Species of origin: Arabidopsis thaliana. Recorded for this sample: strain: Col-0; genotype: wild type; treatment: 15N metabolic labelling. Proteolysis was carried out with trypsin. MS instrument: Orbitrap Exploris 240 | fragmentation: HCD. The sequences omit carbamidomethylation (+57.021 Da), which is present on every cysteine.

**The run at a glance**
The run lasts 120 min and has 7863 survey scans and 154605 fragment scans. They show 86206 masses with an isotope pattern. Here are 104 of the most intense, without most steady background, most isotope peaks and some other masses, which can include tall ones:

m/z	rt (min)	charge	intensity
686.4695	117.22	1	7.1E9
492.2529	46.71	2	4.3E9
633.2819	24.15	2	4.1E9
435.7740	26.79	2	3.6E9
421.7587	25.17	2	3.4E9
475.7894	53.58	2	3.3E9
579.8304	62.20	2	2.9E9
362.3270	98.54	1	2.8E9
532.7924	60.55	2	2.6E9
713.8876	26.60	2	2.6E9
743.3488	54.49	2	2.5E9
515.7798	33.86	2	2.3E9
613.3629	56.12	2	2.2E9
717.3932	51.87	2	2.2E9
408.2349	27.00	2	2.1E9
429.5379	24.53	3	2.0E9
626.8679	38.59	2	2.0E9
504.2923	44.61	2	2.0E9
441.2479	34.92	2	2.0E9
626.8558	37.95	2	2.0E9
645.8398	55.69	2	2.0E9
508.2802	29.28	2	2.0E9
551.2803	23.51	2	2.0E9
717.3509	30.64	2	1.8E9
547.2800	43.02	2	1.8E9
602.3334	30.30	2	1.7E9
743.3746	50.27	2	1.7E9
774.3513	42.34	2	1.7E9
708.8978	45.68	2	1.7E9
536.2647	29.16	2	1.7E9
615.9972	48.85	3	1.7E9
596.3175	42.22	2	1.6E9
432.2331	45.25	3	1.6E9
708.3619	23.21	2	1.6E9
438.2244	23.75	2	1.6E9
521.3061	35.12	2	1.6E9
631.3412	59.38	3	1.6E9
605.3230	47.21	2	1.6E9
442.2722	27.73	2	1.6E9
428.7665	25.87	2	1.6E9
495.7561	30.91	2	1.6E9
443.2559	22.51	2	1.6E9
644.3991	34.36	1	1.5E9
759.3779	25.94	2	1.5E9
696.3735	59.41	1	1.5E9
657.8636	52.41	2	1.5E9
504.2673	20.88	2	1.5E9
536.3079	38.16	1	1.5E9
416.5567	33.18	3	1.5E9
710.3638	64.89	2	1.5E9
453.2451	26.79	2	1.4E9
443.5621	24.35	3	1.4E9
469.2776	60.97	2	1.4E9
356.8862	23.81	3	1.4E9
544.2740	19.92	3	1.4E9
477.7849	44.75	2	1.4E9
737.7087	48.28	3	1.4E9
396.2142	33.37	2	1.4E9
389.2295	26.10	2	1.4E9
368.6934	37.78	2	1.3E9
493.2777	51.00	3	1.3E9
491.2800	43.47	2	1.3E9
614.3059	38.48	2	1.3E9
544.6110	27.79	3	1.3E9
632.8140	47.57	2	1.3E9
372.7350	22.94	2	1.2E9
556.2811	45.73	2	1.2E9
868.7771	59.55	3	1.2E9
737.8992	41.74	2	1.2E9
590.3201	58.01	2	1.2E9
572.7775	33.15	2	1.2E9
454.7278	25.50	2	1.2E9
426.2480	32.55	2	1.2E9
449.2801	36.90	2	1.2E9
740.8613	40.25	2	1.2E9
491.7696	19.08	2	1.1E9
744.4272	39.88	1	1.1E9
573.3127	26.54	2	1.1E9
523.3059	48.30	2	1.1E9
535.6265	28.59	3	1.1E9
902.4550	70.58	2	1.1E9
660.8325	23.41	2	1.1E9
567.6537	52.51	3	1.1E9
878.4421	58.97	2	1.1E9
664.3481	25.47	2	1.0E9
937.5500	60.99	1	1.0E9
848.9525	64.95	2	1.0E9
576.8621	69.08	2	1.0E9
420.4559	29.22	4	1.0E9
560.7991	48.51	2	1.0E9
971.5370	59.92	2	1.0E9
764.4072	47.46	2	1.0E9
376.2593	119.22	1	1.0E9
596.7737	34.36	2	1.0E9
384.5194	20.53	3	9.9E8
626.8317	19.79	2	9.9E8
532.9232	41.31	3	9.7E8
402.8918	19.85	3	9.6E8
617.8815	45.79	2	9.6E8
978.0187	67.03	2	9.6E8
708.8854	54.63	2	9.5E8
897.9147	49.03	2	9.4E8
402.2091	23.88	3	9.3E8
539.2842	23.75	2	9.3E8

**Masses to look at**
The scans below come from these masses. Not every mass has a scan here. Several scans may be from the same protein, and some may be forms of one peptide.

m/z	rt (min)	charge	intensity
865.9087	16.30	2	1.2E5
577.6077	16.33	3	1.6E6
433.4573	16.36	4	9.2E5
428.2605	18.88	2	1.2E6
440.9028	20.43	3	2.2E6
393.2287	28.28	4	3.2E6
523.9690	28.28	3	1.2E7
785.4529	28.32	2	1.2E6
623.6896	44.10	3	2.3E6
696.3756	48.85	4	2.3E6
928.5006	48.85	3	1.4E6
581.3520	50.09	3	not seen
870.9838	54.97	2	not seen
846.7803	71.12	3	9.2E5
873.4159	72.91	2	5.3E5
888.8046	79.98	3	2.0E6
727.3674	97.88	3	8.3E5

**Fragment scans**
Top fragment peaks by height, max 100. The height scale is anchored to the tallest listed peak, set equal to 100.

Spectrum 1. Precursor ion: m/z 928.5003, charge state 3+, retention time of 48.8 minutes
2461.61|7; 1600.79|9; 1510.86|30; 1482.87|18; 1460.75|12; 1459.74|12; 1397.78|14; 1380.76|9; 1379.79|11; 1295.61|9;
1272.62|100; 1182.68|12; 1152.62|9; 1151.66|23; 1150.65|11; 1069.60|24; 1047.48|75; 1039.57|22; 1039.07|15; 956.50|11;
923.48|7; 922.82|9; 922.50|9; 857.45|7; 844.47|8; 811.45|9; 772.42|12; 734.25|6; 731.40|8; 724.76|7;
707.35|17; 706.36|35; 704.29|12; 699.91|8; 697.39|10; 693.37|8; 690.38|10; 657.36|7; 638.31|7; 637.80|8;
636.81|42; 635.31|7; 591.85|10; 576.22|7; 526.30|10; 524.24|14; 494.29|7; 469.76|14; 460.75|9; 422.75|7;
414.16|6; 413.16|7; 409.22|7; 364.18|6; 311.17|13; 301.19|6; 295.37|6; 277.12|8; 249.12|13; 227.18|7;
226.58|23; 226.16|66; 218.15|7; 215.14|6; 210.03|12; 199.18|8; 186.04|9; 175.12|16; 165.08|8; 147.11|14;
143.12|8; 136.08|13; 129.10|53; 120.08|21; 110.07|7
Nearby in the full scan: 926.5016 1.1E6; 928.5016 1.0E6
Proposed sequence: ARQEVLGTTIIGGTIPKPEDAPESFR via the M+1 peak
Conf.: fairly high, 90%
Protein: DNA-directed RNA polymerase subunit beta (rpoB, P50546)
Peak identities:
m/z 175.12: y1
m/z 409.22: y3
m/z 635.31: y5
m/z 706.36: y6
m/z 1047.48: y9
m/z 524.24: y9²⁺
m/z 1272.62: y11
m/z 636.81: y11²⁺
m/z 693.37: y12²⁺
m/z 1600.79: y15
m/z 857.45: y16²⁺
m/z 697.39: b6
m/z 956.50: b9
m/z 1069.60: b10
m/z 1182.68: b11
m/z 591.85: b11²⁺
m/z 1397.78: b14
m/z 1510.86: b15
m/z 1039.07: b20²⁺
m/z 469.76: b9-H2O²⁺
m/z 526.30: b10-H2O²⁺
m/z 1380.76: b14-NH3
m/z 690.38: b14-H2O²⁺
m/z 1482.87: a15
m/z 922.50: precursor-NH3³⁺
m/z 215.14: TI internal
m/z 226.16: PK internal
m/z 638.31: PKPEDA internal
m/z 120.08: imm. F
m/z 1039.57: b20²⁺+i

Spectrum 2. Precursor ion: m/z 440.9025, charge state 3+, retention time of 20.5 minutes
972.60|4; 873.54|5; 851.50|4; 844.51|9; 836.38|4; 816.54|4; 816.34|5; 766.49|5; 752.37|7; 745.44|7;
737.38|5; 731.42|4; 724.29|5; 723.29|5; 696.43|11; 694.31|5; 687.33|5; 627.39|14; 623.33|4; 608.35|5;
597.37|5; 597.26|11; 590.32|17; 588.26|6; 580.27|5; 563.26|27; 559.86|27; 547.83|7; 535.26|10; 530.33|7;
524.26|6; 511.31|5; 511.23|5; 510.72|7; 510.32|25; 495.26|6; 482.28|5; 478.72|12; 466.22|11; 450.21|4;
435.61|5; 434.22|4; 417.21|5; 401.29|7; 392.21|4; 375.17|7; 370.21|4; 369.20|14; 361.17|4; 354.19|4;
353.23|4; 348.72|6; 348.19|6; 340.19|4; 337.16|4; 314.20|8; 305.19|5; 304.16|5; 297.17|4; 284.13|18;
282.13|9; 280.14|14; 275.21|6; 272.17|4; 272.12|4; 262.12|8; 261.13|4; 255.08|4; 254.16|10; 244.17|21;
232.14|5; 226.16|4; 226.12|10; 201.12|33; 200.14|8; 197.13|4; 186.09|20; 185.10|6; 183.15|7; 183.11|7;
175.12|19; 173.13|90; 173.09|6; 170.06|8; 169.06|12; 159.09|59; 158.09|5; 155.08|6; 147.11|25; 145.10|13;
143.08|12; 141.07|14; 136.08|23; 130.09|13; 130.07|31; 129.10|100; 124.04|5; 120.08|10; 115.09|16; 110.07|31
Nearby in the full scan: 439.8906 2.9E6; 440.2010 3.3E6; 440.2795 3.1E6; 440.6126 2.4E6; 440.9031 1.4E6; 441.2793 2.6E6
Proposed sequence: KGGSSYNPEIIR
Conf.: fairly high, 90%
Protein: DNA-directed RNA polymerase subunit beta (rpoB, P50546)
Peak identities:
m/z 175.12: y1
m/z 401.29: y3
m/z 530.33: y4
m/z 627.39: y5
m/z 314.20: y5²⁺
m/z 417.21: b5
m/z 580.27: b6
m/z 694.31: b7
m/z 158.09: y1-NH3
m/z 305.19: y5-H2O²⁺
m/z 226.12: b3-NH3
m/z 136.08: imm. Y

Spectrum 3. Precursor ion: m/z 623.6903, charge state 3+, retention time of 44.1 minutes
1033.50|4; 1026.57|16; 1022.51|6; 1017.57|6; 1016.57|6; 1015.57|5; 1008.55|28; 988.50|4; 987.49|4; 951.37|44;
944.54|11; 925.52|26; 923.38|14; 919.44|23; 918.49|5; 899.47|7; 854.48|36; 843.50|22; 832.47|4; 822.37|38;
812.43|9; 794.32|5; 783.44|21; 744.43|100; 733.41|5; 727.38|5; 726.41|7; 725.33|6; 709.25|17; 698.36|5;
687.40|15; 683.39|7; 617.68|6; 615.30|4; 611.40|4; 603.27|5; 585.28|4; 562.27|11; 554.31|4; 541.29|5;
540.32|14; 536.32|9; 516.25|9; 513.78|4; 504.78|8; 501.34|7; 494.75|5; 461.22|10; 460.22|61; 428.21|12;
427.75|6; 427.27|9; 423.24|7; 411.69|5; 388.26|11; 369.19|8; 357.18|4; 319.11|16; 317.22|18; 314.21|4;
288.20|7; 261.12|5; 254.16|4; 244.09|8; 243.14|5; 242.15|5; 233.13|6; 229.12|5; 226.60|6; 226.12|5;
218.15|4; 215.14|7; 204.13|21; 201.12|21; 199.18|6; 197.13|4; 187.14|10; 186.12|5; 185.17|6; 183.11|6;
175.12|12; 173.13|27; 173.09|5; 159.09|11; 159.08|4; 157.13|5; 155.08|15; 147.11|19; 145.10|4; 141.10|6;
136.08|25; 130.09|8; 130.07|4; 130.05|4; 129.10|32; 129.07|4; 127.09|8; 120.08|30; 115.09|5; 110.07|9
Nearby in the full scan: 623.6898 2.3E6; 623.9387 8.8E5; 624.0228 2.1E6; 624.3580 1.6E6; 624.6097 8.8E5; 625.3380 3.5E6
Proposed sequence: KGQILADGAATVGGELALGK
Conf.: high, 99%
Protein: DNA-directed RNA polymerase subunit beta (rpoB, P50546)
Peak identities:
m/z 147.11: y1
m/z 204.13: y2
m/z 317.22: y3
m/z 388.26: y4
m/z 501.34: y5
m/z 687.40: y7
m/z 744.43: y8
m/z 843.50: y9
m/z 944.54: y10
m/z 186.12: b2
m/z 427.27: b4
m/z 611.40: b6
m/z 726.41: b7
m/z 783.44: b8
m/z 854.48: b9
m/z 427.75: b9²⁺
m/z 925.52: b10
m/z 1026.57: b11
m/z 513.78: b11²⁺
m/z 129.10: y1-H2O
m/z 130.09: y1-NH3
m/z 1008.55: b11-H2O
m/z 504.78: b11-H2O²⁺
m/z 554.31: b12-H2O²⁺
m/z 617.68: precursor-H2O³⁺
m/z 242.15: ALG internal
m/z 244.09: ADG internal
m/z 357.18: LADG internal

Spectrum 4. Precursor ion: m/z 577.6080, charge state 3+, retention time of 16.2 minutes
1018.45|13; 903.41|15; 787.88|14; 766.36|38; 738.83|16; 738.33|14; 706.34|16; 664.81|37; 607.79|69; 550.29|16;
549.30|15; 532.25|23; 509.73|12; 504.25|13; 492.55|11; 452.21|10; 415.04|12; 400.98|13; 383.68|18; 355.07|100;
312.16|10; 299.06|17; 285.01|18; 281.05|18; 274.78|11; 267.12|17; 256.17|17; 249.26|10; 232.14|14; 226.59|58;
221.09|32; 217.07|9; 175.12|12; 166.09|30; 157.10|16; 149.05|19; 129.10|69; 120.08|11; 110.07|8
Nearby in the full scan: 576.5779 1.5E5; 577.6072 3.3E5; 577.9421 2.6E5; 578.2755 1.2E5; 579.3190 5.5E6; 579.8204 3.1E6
Proposed sequence: GVVM[Oxidation]NPVDHPHGGGEGR
Conf.: high, 99%
Protein: Large ribosomal subunit protein uL2cz/uL2cy (rpl2-A, P56791)
Peak identities:
m/z 175.12: y1
m/z 232.14: y2
m/z 532.25: y6
m/z 766.36: y8
m/z 383.68: y8²⁺
m/z 903.41: y9
m/z 452.21: y9²⁺
m/z 1018.45: y10
m/z 509.73: y10²⁺
m/z 607.79: y12²⁺
m/z 664.81: y13²⁺
m/z 738.33: y14²⁺
m/z 492.55: y14³⁺
m/z 157.10: b2
m/z 256.17: b3
m/z 129.10: a2
m/z 312.16: PVD internal
m/z 110.07: imm. H
m/z 738.83: y14²⁺+i

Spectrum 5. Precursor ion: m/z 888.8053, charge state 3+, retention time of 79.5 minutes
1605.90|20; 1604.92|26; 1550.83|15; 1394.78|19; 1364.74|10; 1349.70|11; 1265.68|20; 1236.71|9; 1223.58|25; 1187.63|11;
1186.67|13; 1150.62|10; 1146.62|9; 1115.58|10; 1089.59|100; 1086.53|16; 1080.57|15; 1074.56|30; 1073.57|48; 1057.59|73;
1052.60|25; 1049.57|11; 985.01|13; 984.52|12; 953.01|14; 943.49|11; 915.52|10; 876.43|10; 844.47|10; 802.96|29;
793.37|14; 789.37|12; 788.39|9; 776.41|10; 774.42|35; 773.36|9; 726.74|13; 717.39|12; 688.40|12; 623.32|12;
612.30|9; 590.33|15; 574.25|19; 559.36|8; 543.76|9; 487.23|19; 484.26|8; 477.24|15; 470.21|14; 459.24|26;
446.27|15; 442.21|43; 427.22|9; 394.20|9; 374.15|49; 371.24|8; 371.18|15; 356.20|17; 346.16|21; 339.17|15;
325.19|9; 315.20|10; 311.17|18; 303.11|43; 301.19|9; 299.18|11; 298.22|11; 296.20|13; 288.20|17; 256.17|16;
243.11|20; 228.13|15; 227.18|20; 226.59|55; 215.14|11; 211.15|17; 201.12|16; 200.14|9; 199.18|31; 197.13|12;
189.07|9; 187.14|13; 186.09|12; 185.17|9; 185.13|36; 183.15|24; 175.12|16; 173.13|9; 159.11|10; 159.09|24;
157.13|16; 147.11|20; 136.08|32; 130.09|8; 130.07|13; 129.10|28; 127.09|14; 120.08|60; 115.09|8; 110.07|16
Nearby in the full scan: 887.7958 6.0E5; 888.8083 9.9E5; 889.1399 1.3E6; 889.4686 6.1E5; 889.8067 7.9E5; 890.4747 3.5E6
Proposed sequence: MGNALPLTDM[Oxidation]PLGTAIHNIEITLGR
Conf.: high, 99%
Protein: Large ribosomal subunit protein uL2cz/uL2cy (rpl2-A, P56791)
Peak identities:
m/z 175.12: y1
m/z 446.27: y4
m/z 559.36: y5
m/z 688.40: y6
m/z 915.52: y8
m/z 1052.60: y9
m/z 1236.71: y11
m/z 1394.78: y13
m/z 1604.92: y15
m/z 802.96: y15²⁺
m/z 984.52: y18²⁺
m/z 1089.59: y20²⁺
m/z 189.07: b2
m/z 303.11: b3
m/z 374.15: b4
m/z 487.23: b5
m/z 1057.59: y20-CH4SO²⁺
m/z 1080.57: y20-H2O²⁺
m/z 470.21: b5-NH3
m/z 346.16: a4
m/z 459.24: a5
m/z 243.11: GNA internal
m/z 299.18: NAL internal
m/z 356.20: GNAL internal
m/z 427.22: PLTD internal
m/z 574.25: PLTDM[Oxidation] internal
m/z 110.07: imm. H

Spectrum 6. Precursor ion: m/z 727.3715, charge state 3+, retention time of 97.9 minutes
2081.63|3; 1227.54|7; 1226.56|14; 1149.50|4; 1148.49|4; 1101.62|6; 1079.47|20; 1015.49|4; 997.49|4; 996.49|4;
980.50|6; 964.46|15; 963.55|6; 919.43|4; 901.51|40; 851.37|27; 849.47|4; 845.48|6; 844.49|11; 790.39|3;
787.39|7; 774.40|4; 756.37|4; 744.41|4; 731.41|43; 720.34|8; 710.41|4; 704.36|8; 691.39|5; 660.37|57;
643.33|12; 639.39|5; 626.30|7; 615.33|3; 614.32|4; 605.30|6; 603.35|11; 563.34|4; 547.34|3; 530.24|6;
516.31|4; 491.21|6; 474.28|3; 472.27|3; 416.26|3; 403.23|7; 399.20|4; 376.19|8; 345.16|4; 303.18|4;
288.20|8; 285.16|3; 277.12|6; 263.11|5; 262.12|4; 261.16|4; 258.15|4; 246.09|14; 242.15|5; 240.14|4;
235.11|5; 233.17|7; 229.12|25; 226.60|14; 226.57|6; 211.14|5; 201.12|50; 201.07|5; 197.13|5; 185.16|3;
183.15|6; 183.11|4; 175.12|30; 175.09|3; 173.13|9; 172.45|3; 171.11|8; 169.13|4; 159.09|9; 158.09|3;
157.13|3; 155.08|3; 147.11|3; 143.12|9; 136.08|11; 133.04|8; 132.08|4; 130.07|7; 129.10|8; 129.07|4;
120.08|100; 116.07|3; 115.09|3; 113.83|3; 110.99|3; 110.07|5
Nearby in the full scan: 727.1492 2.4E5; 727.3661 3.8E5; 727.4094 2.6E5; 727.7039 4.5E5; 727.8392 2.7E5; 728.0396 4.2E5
Proposed sequence: MNVGQIFECSLGLAGSLLDR
Conf.: high, 99%
Protein: DNA-directed RNA polymerase subunit beta (rpoB, P50546)
Peak identities:
m/z 175.12: y1
m/z 403.23: y3
m/z 516.31: y4
m/z 603.35: y5
m/z 660.37: y6
m/z 731.41: y7
m/z 844.49: y8
m/z 901.51: y9
m/z 1101.62: y11
m/z 246.09: b2
m/z 345.16: b3
m/z 530.24: b5
m/z 643.33: b6
m/z 790.39: b7
m/z 919.43: b8
m/z 1079.47: b9
m/z 158.09: y1-NH3
m/z 626.30: b6-NH3
m/z 1148.49: b10-H2O
m/z 615.33: a6
m/z 129.07: AG internal
m/z 143.12: LG-CO internal
m/z 171.11: LG internal
m/z 173.13: SL-CO internal
m/z 183.11: SL-H2O internal
m/z 201.12: SL internal
m/z 233.17: IF-CO internal
m/z 240.14: SLG-H2O internal
m/z 242.15: QI internal
m/z 258.15: SLG internal
m/z 261.16: IF internal
m/z 277.12: FE internal
m/z 285.16: VGQ internal
m/z 399.20: NVGQ internal
m/z 120.08: imm. F
m/z 133.04: imm. C(cam)
m/z 1149.50: b10-H2O+i
Probably co-isolated: DLFDIM[Oxidation]DDWLR, charge 2, m/z 727.84; its peaks: b2 229.12, y2 288.20, b3 376.19, y3 474.28, b4 491.21, y6 851.37, y7 964.46

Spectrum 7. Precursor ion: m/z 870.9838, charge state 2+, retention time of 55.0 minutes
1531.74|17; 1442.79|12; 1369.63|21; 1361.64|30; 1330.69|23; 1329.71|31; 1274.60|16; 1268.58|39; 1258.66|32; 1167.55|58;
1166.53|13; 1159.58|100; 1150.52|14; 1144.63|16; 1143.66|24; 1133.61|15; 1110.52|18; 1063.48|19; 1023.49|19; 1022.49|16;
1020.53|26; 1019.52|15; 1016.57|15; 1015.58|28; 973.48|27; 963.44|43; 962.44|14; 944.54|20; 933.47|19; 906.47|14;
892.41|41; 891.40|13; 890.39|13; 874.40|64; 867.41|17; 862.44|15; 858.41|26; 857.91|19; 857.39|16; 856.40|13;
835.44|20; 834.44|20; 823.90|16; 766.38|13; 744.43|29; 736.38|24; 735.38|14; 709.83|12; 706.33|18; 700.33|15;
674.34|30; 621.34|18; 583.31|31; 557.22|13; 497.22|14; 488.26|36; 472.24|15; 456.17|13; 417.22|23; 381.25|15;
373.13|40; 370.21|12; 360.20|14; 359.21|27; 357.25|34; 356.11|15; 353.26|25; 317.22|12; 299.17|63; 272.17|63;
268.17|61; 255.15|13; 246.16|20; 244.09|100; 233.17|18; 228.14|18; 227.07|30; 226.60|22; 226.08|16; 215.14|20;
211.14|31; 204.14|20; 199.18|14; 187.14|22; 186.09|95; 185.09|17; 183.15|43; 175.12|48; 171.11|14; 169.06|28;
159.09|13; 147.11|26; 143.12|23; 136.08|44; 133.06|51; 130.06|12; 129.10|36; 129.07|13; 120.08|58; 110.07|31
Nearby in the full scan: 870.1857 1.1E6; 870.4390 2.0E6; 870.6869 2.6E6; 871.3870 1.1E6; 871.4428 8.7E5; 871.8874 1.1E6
Compared with scan 3, this peptide measures about 128.10 Da lighter. Recurring here: that scan's y1, y2, y3, y8 and y10. Moved by the same mass: that scan's b4 to 299.17 (b3 here).
Proposed sequence: GQILADGAATVGGELALGK
Conf.: high, 99%
Protein: DNA-directed RNA polymerase subunit beta (rpoB, P50546)
Peak identities:
m/z 147.11: y1
m/z 204.14: y2
m/z 317.22: y3
m/z 744.43: y8
m/z 944.54: y10
m/z 1015.58: y11
m/z 1143.66: y13
m/z 1258.66: y14
m/z 1329.71: y15
m/z 1442.79: y16
m/z 186.09: b2
m/z 299.17: b3
m/z 129.10: y1-H2O
m/z 169.06: b2-NH3

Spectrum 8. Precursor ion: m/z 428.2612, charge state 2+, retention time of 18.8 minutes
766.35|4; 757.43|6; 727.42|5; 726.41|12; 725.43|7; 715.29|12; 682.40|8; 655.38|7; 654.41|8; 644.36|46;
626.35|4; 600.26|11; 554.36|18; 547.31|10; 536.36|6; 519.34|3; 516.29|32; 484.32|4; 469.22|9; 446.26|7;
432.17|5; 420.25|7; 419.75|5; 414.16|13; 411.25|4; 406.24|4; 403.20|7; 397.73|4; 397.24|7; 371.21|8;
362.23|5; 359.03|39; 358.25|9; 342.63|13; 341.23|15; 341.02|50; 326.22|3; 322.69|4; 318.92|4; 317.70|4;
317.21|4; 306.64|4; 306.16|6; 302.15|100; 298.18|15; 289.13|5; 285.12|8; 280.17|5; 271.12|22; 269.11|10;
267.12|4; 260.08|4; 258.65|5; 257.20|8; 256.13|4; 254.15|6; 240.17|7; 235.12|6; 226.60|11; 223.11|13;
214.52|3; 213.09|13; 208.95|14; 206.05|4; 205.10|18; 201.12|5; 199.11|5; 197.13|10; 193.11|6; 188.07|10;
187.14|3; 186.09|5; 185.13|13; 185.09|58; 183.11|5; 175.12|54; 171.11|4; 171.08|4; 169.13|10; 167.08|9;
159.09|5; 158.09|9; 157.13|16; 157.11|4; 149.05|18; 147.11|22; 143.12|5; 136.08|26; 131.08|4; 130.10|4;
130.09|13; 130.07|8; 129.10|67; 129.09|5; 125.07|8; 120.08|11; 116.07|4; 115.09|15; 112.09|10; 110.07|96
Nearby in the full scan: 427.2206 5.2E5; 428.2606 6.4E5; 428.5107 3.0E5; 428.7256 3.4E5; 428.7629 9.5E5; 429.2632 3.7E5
Proposed sequence: KKPVTPW
Conf.: medium, 70%
Protein: Large ribosomal subunit protein uL2cz/uL2cy (rpl2-A, P56791), if the peptide is right
Peak identities:
m/z 205.10: y1
m/z 302.15: y2
m/z 403.20: y3
m/z 727.42: y6
m/z 257.20: b2
m/z 554.36: b5
m/z 326.22: b6²⁺
m/z 240.17: b2-NH3
m/z 536.36: b5-H2O
m/z 317.21: b6-H2O²⁺
m/z 317.70: b6-NH3²⁺
m/z 419.75: precursor-NH3²⁺
m/z 159.09: imm. W

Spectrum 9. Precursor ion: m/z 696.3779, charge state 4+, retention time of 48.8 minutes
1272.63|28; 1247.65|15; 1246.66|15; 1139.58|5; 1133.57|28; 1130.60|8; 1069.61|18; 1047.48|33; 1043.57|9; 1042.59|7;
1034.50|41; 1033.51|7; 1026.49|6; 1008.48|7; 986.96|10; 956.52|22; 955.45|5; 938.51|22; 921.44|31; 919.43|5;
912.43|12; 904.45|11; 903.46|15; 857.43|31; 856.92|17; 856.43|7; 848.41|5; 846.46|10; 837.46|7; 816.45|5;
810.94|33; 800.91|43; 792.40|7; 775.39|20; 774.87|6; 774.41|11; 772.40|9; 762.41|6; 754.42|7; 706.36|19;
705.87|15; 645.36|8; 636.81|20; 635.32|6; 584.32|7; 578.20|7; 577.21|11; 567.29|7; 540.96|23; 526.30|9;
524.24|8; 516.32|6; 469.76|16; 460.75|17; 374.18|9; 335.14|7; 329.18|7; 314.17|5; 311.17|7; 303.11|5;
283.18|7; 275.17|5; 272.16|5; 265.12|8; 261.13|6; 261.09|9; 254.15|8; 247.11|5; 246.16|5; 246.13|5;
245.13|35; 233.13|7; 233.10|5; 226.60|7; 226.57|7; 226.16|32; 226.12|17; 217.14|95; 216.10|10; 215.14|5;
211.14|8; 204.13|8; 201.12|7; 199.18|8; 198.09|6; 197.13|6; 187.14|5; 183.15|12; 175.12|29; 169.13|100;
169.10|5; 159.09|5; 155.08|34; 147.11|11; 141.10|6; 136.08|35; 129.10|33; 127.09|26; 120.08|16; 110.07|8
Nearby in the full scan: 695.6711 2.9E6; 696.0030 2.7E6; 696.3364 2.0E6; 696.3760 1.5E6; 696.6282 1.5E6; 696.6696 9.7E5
Proposed sequence: ARQEVLGTTIIGGTIPKPEDAPESFR
Conf.: fairly high, 90%
Protein: DNA-directed RNA polymerase subunit beta (rpoB, P50546)
Peak identities:
m/z 175.12: y1
m/z 635.32: y5
m/z 706.36: y6
m/z 1047.48: y9
m/z 524.24: y9²⁺
m/z 1272.63: y11
m/z 636.81: y11²⁺
m/z 772.40: y14²⁺
m/z 800.91: y15²⁺
m/z 857.43: y16²⁺
m/z 584.32: b5
m/z 754.42: b7
m/z 956.52: b9
m/z 1069.61: b10
m/z 792.40: y15-NH3²⁺
m/z 567.29: b5-NH3
m/z 837.46: b8-H2O
m/z 938.51: b9-H2O
m/z 469.76: b9-H2O²⁺
m/z 526.30: b10-H2O²⁺
m/z 198.09: GGT-H2O internal
m/z 216.10: GGT internal
m/z 329.18: IGGT internal
m/z 120.08: imm. F

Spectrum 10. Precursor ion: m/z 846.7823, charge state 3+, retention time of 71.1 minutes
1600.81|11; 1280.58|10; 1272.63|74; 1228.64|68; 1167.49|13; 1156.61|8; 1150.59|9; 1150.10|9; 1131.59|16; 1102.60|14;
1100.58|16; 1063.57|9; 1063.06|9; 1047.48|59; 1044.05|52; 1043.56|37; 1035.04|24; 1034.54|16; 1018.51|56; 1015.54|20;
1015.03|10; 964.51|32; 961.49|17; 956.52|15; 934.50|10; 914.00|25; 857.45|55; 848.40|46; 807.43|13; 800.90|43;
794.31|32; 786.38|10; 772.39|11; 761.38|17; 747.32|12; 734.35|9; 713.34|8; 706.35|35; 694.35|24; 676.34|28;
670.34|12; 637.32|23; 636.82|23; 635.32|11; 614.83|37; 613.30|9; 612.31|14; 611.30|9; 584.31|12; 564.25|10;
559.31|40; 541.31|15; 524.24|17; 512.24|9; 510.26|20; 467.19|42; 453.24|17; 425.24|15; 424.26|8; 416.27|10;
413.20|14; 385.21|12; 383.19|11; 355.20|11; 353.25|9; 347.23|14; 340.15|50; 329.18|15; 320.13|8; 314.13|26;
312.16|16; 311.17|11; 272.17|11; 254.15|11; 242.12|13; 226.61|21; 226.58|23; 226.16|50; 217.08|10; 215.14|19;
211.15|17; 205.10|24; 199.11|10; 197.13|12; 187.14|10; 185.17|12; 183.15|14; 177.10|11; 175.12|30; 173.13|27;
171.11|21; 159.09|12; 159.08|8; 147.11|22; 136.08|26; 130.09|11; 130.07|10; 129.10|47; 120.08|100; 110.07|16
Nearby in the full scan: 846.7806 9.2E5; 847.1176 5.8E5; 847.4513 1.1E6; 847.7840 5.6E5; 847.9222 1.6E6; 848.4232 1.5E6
Compared with scan 9, this peptide measures about 244.16 Da lighter. The peaks in common include that scan's y6, y9, y9²⁺, y11, y11²⁺, y14²⁺, y15²⁺ and y16²⁺. Moved by the same mass: scan 9's b5 to 340.15 (b3 here), b7 to 510.26 (b5 here).
Proposed sequence: [Gln->pyro-Glu]-QEVLGTTIIGGTIPKPEDAPESFR
Conf.: high, 99%
Protein: DNA-directed RNA polymerase subunit beta (rpoB, P50546)
Peak identities:
m/z 175.12: y1
m/z 635.32: y5
m/z 706.35: y6
m/z 1047.48: y9
m/z 524.24: y9²⁺
m/z 1272.63: y11
m/z 636.82: y11²⁺
m/z 772.39: y14²⁺
m/z 1600.81: y15
m/z 800.90: y15²⁺
m/z 857.45: y16²⁺
m/z 914.00: y17²⁺
m/z 964.51: y18²⁺
m/z 340.15: b3
m/z 453.24: b4
m/z 510.26: b5
m/z 611.30: b6
m/z 1035.04: y20-NH3²⁺
m/z 694.35: b7-H2O
m/z 807.43: b8-H2O
m/z 312.16: a3
m/z 314.13: PES internal
m/z 329.18: IGGT internal
m/z 355.20: KPE internal
m/z 120.08: imm. F
m/z 637.32: y11²⁺+i

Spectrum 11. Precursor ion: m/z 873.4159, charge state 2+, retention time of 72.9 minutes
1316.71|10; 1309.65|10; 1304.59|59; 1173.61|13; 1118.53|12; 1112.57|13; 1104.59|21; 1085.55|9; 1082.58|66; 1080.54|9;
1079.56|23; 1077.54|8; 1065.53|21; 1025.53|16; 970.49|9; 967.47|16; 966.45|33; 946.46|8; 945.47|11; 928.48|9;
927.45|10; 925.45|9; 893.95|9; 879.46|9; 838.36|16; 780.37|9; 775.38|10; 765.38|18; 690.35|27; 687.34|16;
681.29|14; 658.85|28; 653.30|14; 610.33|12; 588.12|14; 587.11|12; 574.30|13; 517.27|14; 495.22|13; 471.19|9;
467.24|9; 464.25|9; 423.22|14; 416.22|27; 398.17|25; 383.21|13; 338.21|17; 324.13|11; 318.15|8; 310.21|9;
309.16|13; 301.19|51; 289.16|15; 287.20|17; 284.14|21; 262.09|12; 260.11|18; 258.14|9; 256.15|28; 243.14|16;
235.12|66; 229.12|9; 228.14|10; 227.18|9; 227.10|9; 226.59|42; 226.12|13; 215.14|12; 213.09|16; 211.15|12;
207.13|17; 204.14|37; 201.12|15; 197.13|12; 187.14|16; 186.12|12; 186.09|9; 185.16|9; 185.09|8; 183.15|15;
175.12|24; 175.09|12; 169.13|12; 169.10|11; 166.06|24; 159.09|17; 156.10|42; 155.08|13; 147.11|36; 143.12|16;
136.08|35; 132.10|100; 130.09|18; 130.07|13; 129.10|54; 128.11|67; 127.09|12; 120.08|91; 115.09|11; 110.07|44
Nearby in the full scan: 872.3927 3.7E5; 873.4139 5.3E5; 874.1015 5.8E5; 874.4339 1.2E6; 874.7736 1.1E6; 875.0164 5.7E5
Proposed sequence: [Gln->pyro-Glu]-QTANPWVFEPEYPGK
Conf.: high, 99%
Protein: DNA-directed RNA polymerase subunit beta (rpoB, P50546)
Peak identities:
m/z 147.11: y1
m/z 204.14: y2
m/z 301.19: y3
m/z 464.25: y4
m/z 690.35: y6
m/z 966.45: y8
m/z 1065.53: y9
m/z 213.09: b2
m/z 398.17: b4
m/z 495.22: b5
m/z 681.29: b6
m/z 780.37: b7
m/z 927.45: b8
m/z 129.10: y1-H2O
m/z 130.09: y1-NH3
m/z 186.12: y2-H2O
m/z 185.09: a2
m/z 318.15: YPG internal
m/z 383.21: PWV internal
m/z 120.08: imm. F
m/z 136.08: imm. Y
m/z 159.09: imm. W
Probably co-isolated: AMGIM[Oxidation]NSFINDIFEK, charge 2, m/z 873.42; its peaks: b3 260.11, y6 765.38, y8 1025.53, y9 1112.57

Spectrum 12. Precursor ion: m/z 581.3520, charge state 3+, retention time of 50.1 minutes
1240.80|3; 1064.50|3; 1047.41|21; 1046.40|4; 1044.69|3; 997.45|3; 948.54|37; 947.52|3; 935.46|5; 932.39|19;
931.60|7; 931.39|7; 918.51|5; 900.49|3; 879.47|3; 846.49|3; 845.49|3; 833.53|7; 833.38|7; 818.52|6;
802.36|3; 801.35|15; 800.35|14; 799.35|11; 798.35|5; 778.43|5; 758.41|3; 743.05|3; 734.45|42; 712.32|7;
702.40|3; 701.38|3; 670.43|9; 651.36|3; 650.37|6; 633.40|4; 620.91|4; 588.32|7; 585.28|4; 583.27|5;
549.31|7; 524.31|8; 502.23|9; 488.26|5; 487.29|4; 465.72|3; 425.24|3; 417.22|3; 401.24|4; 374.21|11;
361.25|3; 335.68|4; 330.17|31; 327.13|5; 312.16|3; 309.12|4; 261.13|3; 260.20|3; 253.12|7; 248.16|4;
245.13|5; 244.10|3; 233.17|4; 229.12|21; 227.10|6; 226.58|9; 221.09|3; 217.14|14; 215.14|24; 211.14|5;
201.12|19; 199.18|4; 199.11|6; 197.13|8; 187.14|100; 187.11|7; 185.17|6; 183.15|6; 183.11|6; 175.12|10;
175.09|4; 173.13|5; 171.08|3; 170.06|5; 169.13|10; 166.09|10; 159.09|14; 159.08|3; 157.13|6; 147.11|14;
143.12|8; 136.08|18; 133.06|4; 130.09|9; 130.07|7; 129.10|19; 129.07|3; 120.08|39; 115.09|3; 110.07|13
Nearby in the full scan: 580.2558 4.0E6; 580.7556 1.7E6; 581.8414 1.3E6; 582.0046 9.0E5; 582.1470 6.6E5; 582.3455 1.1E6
Proposed sequence: PFEQPVIIGKPYILK
Conf.: high, 99%
Protein: DNA-directed RNA polymerase subunit beta (rpoB, P50546)
Peak identities:
m/z 147.11: y1
m/z 260.20: y2
m/z 187.14: y3²⁺
m/z 633.40: y5
m/z 818.52: y7
m/z 931.60: y8
m/z 1044.69: y9
m/z 1240.80: y11
m/z 620.91: y11²⁺
m/z 245.13: b2
m/z 502.23: b4
m/z 129.10: y1-H2O
m/z 130.09: y1-NH3
m/z 401.24: y7-NH3²⁺
m/z 217.14: a2
m/z 487.29: PYIL internal
m/z 120.08: imm. F
m/z 136.08: imm. Y

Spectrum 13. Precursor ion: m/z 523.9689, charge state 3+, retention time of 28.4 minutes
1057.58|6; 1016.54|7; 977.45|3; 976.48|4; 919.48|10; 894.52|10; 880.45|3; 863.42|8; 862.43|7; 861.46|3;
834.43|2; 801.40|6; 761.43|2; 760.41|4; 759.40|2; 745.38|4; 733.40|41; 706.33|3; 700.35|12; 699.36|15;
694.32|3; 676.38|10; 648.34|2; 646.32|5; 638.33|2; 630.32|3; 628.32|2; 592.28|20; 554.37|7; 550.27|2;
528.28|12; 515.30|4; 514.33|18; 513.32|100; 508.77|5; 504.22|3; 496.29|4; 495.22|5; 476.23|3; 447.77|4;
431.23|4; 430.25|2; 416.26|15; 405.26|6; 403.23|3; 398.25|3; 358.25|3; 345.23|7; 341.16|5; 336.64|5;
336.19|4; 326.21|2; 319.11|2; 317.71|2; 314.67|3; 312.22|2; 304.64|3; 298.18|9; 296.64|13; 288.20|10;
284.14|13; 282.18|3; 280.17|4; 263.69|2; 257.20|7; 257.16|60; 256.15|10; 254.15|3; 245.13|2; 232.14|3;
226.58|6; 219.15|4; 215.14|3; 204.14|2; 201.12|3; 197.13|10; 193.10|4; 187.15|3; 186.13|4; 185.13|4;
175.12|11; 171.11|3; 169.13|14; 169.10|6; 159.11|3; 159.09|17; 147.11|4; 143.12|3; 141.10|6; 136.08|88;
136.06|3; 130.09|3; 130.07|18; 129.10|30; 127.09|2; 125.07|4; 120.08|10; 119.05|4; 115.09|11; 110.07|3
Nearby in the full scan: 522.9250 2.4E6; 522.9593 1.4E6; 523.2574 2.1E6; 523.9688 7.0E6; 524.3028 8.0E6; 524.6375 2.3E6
Proposed sequence: KKPVTPWGYPALGR
Conf.: high, 99%
Protein: Large ribosomal subunit protein uL2cz/uL2cy (rpl2-A, P56791)
Peak identities:
m/z 175.12: y1
m/z 232.14: y2
m/z 345.23: y3
m/z 416.26: y4
m/z 513.32: y5
m/z 257.16: y5²⁺
m/z 676.38: y6
m/z 733.40: y7
m/z 919.48: y8
m/z 1016.54: y9
m/z 508.77: y9²⁺
m/z 257.20: b2
m/z 129.10: b2²⁺
m/z 554.37: b5
m/z 326.21: b6²⁺
m/z 894.52: b8
m/z 447.77: b8²⁺
m/z 1057.58: b9
m/z 398.25: y4-H2O
m/z 496.29: y5-NH3
m/z 317.71: b6-NH3²⁺
m/z 141.10: PA-CO internal
m/z 143.12: LG-CO internal
m/z 169.10: PA internal
m/z 169.13: PV-CO internal
m/z 171.11: LG internal
m/z 185.13: AL internal
m/z 197.13: PV internal
m/z 201.12: VT internal
m/z 256.15: PW-CO internal
m/z 280.17: PVT-H2O internal
m/z 282.18: PAL internal
m/z 284.14: PW internal
m/z 298.18: PVT internal
m/z 341.16: PWG internal
m/z 504.22: PWGY internal
m/z 136.08: imm. Y
m/z 159.09: imm. W
Probably co-isolated: TDKPFGINGSM[Oxidation]DLR, charge 3, m/z 522.92; its peaks: y2 288.20, y4 550.27, b6 646.32, y6 694.32, b7 759.40

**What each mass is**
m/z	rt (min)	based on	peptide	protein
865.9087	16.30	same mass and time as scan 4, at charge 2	GVVM[Oxidation]NPVDHPHGGGEGR	rpl2-A
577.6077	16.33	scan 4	GVVM[Oxidation]NPVDHPHGGGEGR	rpl2-A
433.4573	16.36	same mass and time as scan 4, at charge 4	GVVM[Oxidation]NPVDHPHGGGEGR	rpl2-A
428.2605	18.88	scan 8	KKPVTPW (uncertain)	rpl2-A, if the peptide is right
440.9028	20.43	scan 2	KGGSSYNPEIIR	rpoB
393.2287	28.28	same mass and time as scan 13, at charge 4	KKPVTPWGYPALGR	rpl2-A
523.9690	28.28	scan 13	KKPVTPWGYPALGR	rpl2-A
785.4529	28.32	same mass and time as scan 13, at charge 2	KKPVTPWGYPALGR	rpl2-A
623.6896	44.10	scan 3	KGQILADGAATVGGELALGK	rpoB
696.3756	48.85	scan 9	ARQEVLGTTIIGGTIPKPEDAPESFR	rpoB
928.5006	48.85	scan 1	ARQEVLGTTIIGGTIPKPEDAPESFR via the M+1 peak	rpoB
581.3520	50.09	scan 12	PFEQPVIIGKPYILK	rpoB
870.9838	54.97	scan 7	GQILADGAATVGGELALGK	rpoB
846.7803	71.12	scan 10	[Gln->pyro-Glu]-QEVLGTTIIGGTIPKPEDAPESFR	rpoB
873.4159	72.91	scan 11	[Gln->pyro-Glu]-QTANPWVFEPEYPGK	rpoB
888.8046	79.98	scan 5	MGNALPLTDM[Oxidation]PLGTAIHNIEITLGR	rpl2-A
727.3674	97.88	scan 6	MNVGQIFECSLGLAGSLLDR	rpoB

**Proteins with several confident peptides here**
- Scans 1, 2, 3, 6, 7, 9, 10, 11 and 12: 8 peptides of DNA-directed RNA polymerase subunit beta (rpoB, P50546). These scans cover residues 636-655, 796-807, 863-882, 912-926, 937-951 and 1017-1042 of its 1072 residues.
- Scans 4, 5 and 13: 3 peptides of Large ribosomal subunit protein uL2cz/uL2cy (rpl2-A, P56791). These scans cover residues 124-148, 220-236 and 242-255 of its 274 residues. Scan 8 may belong here too.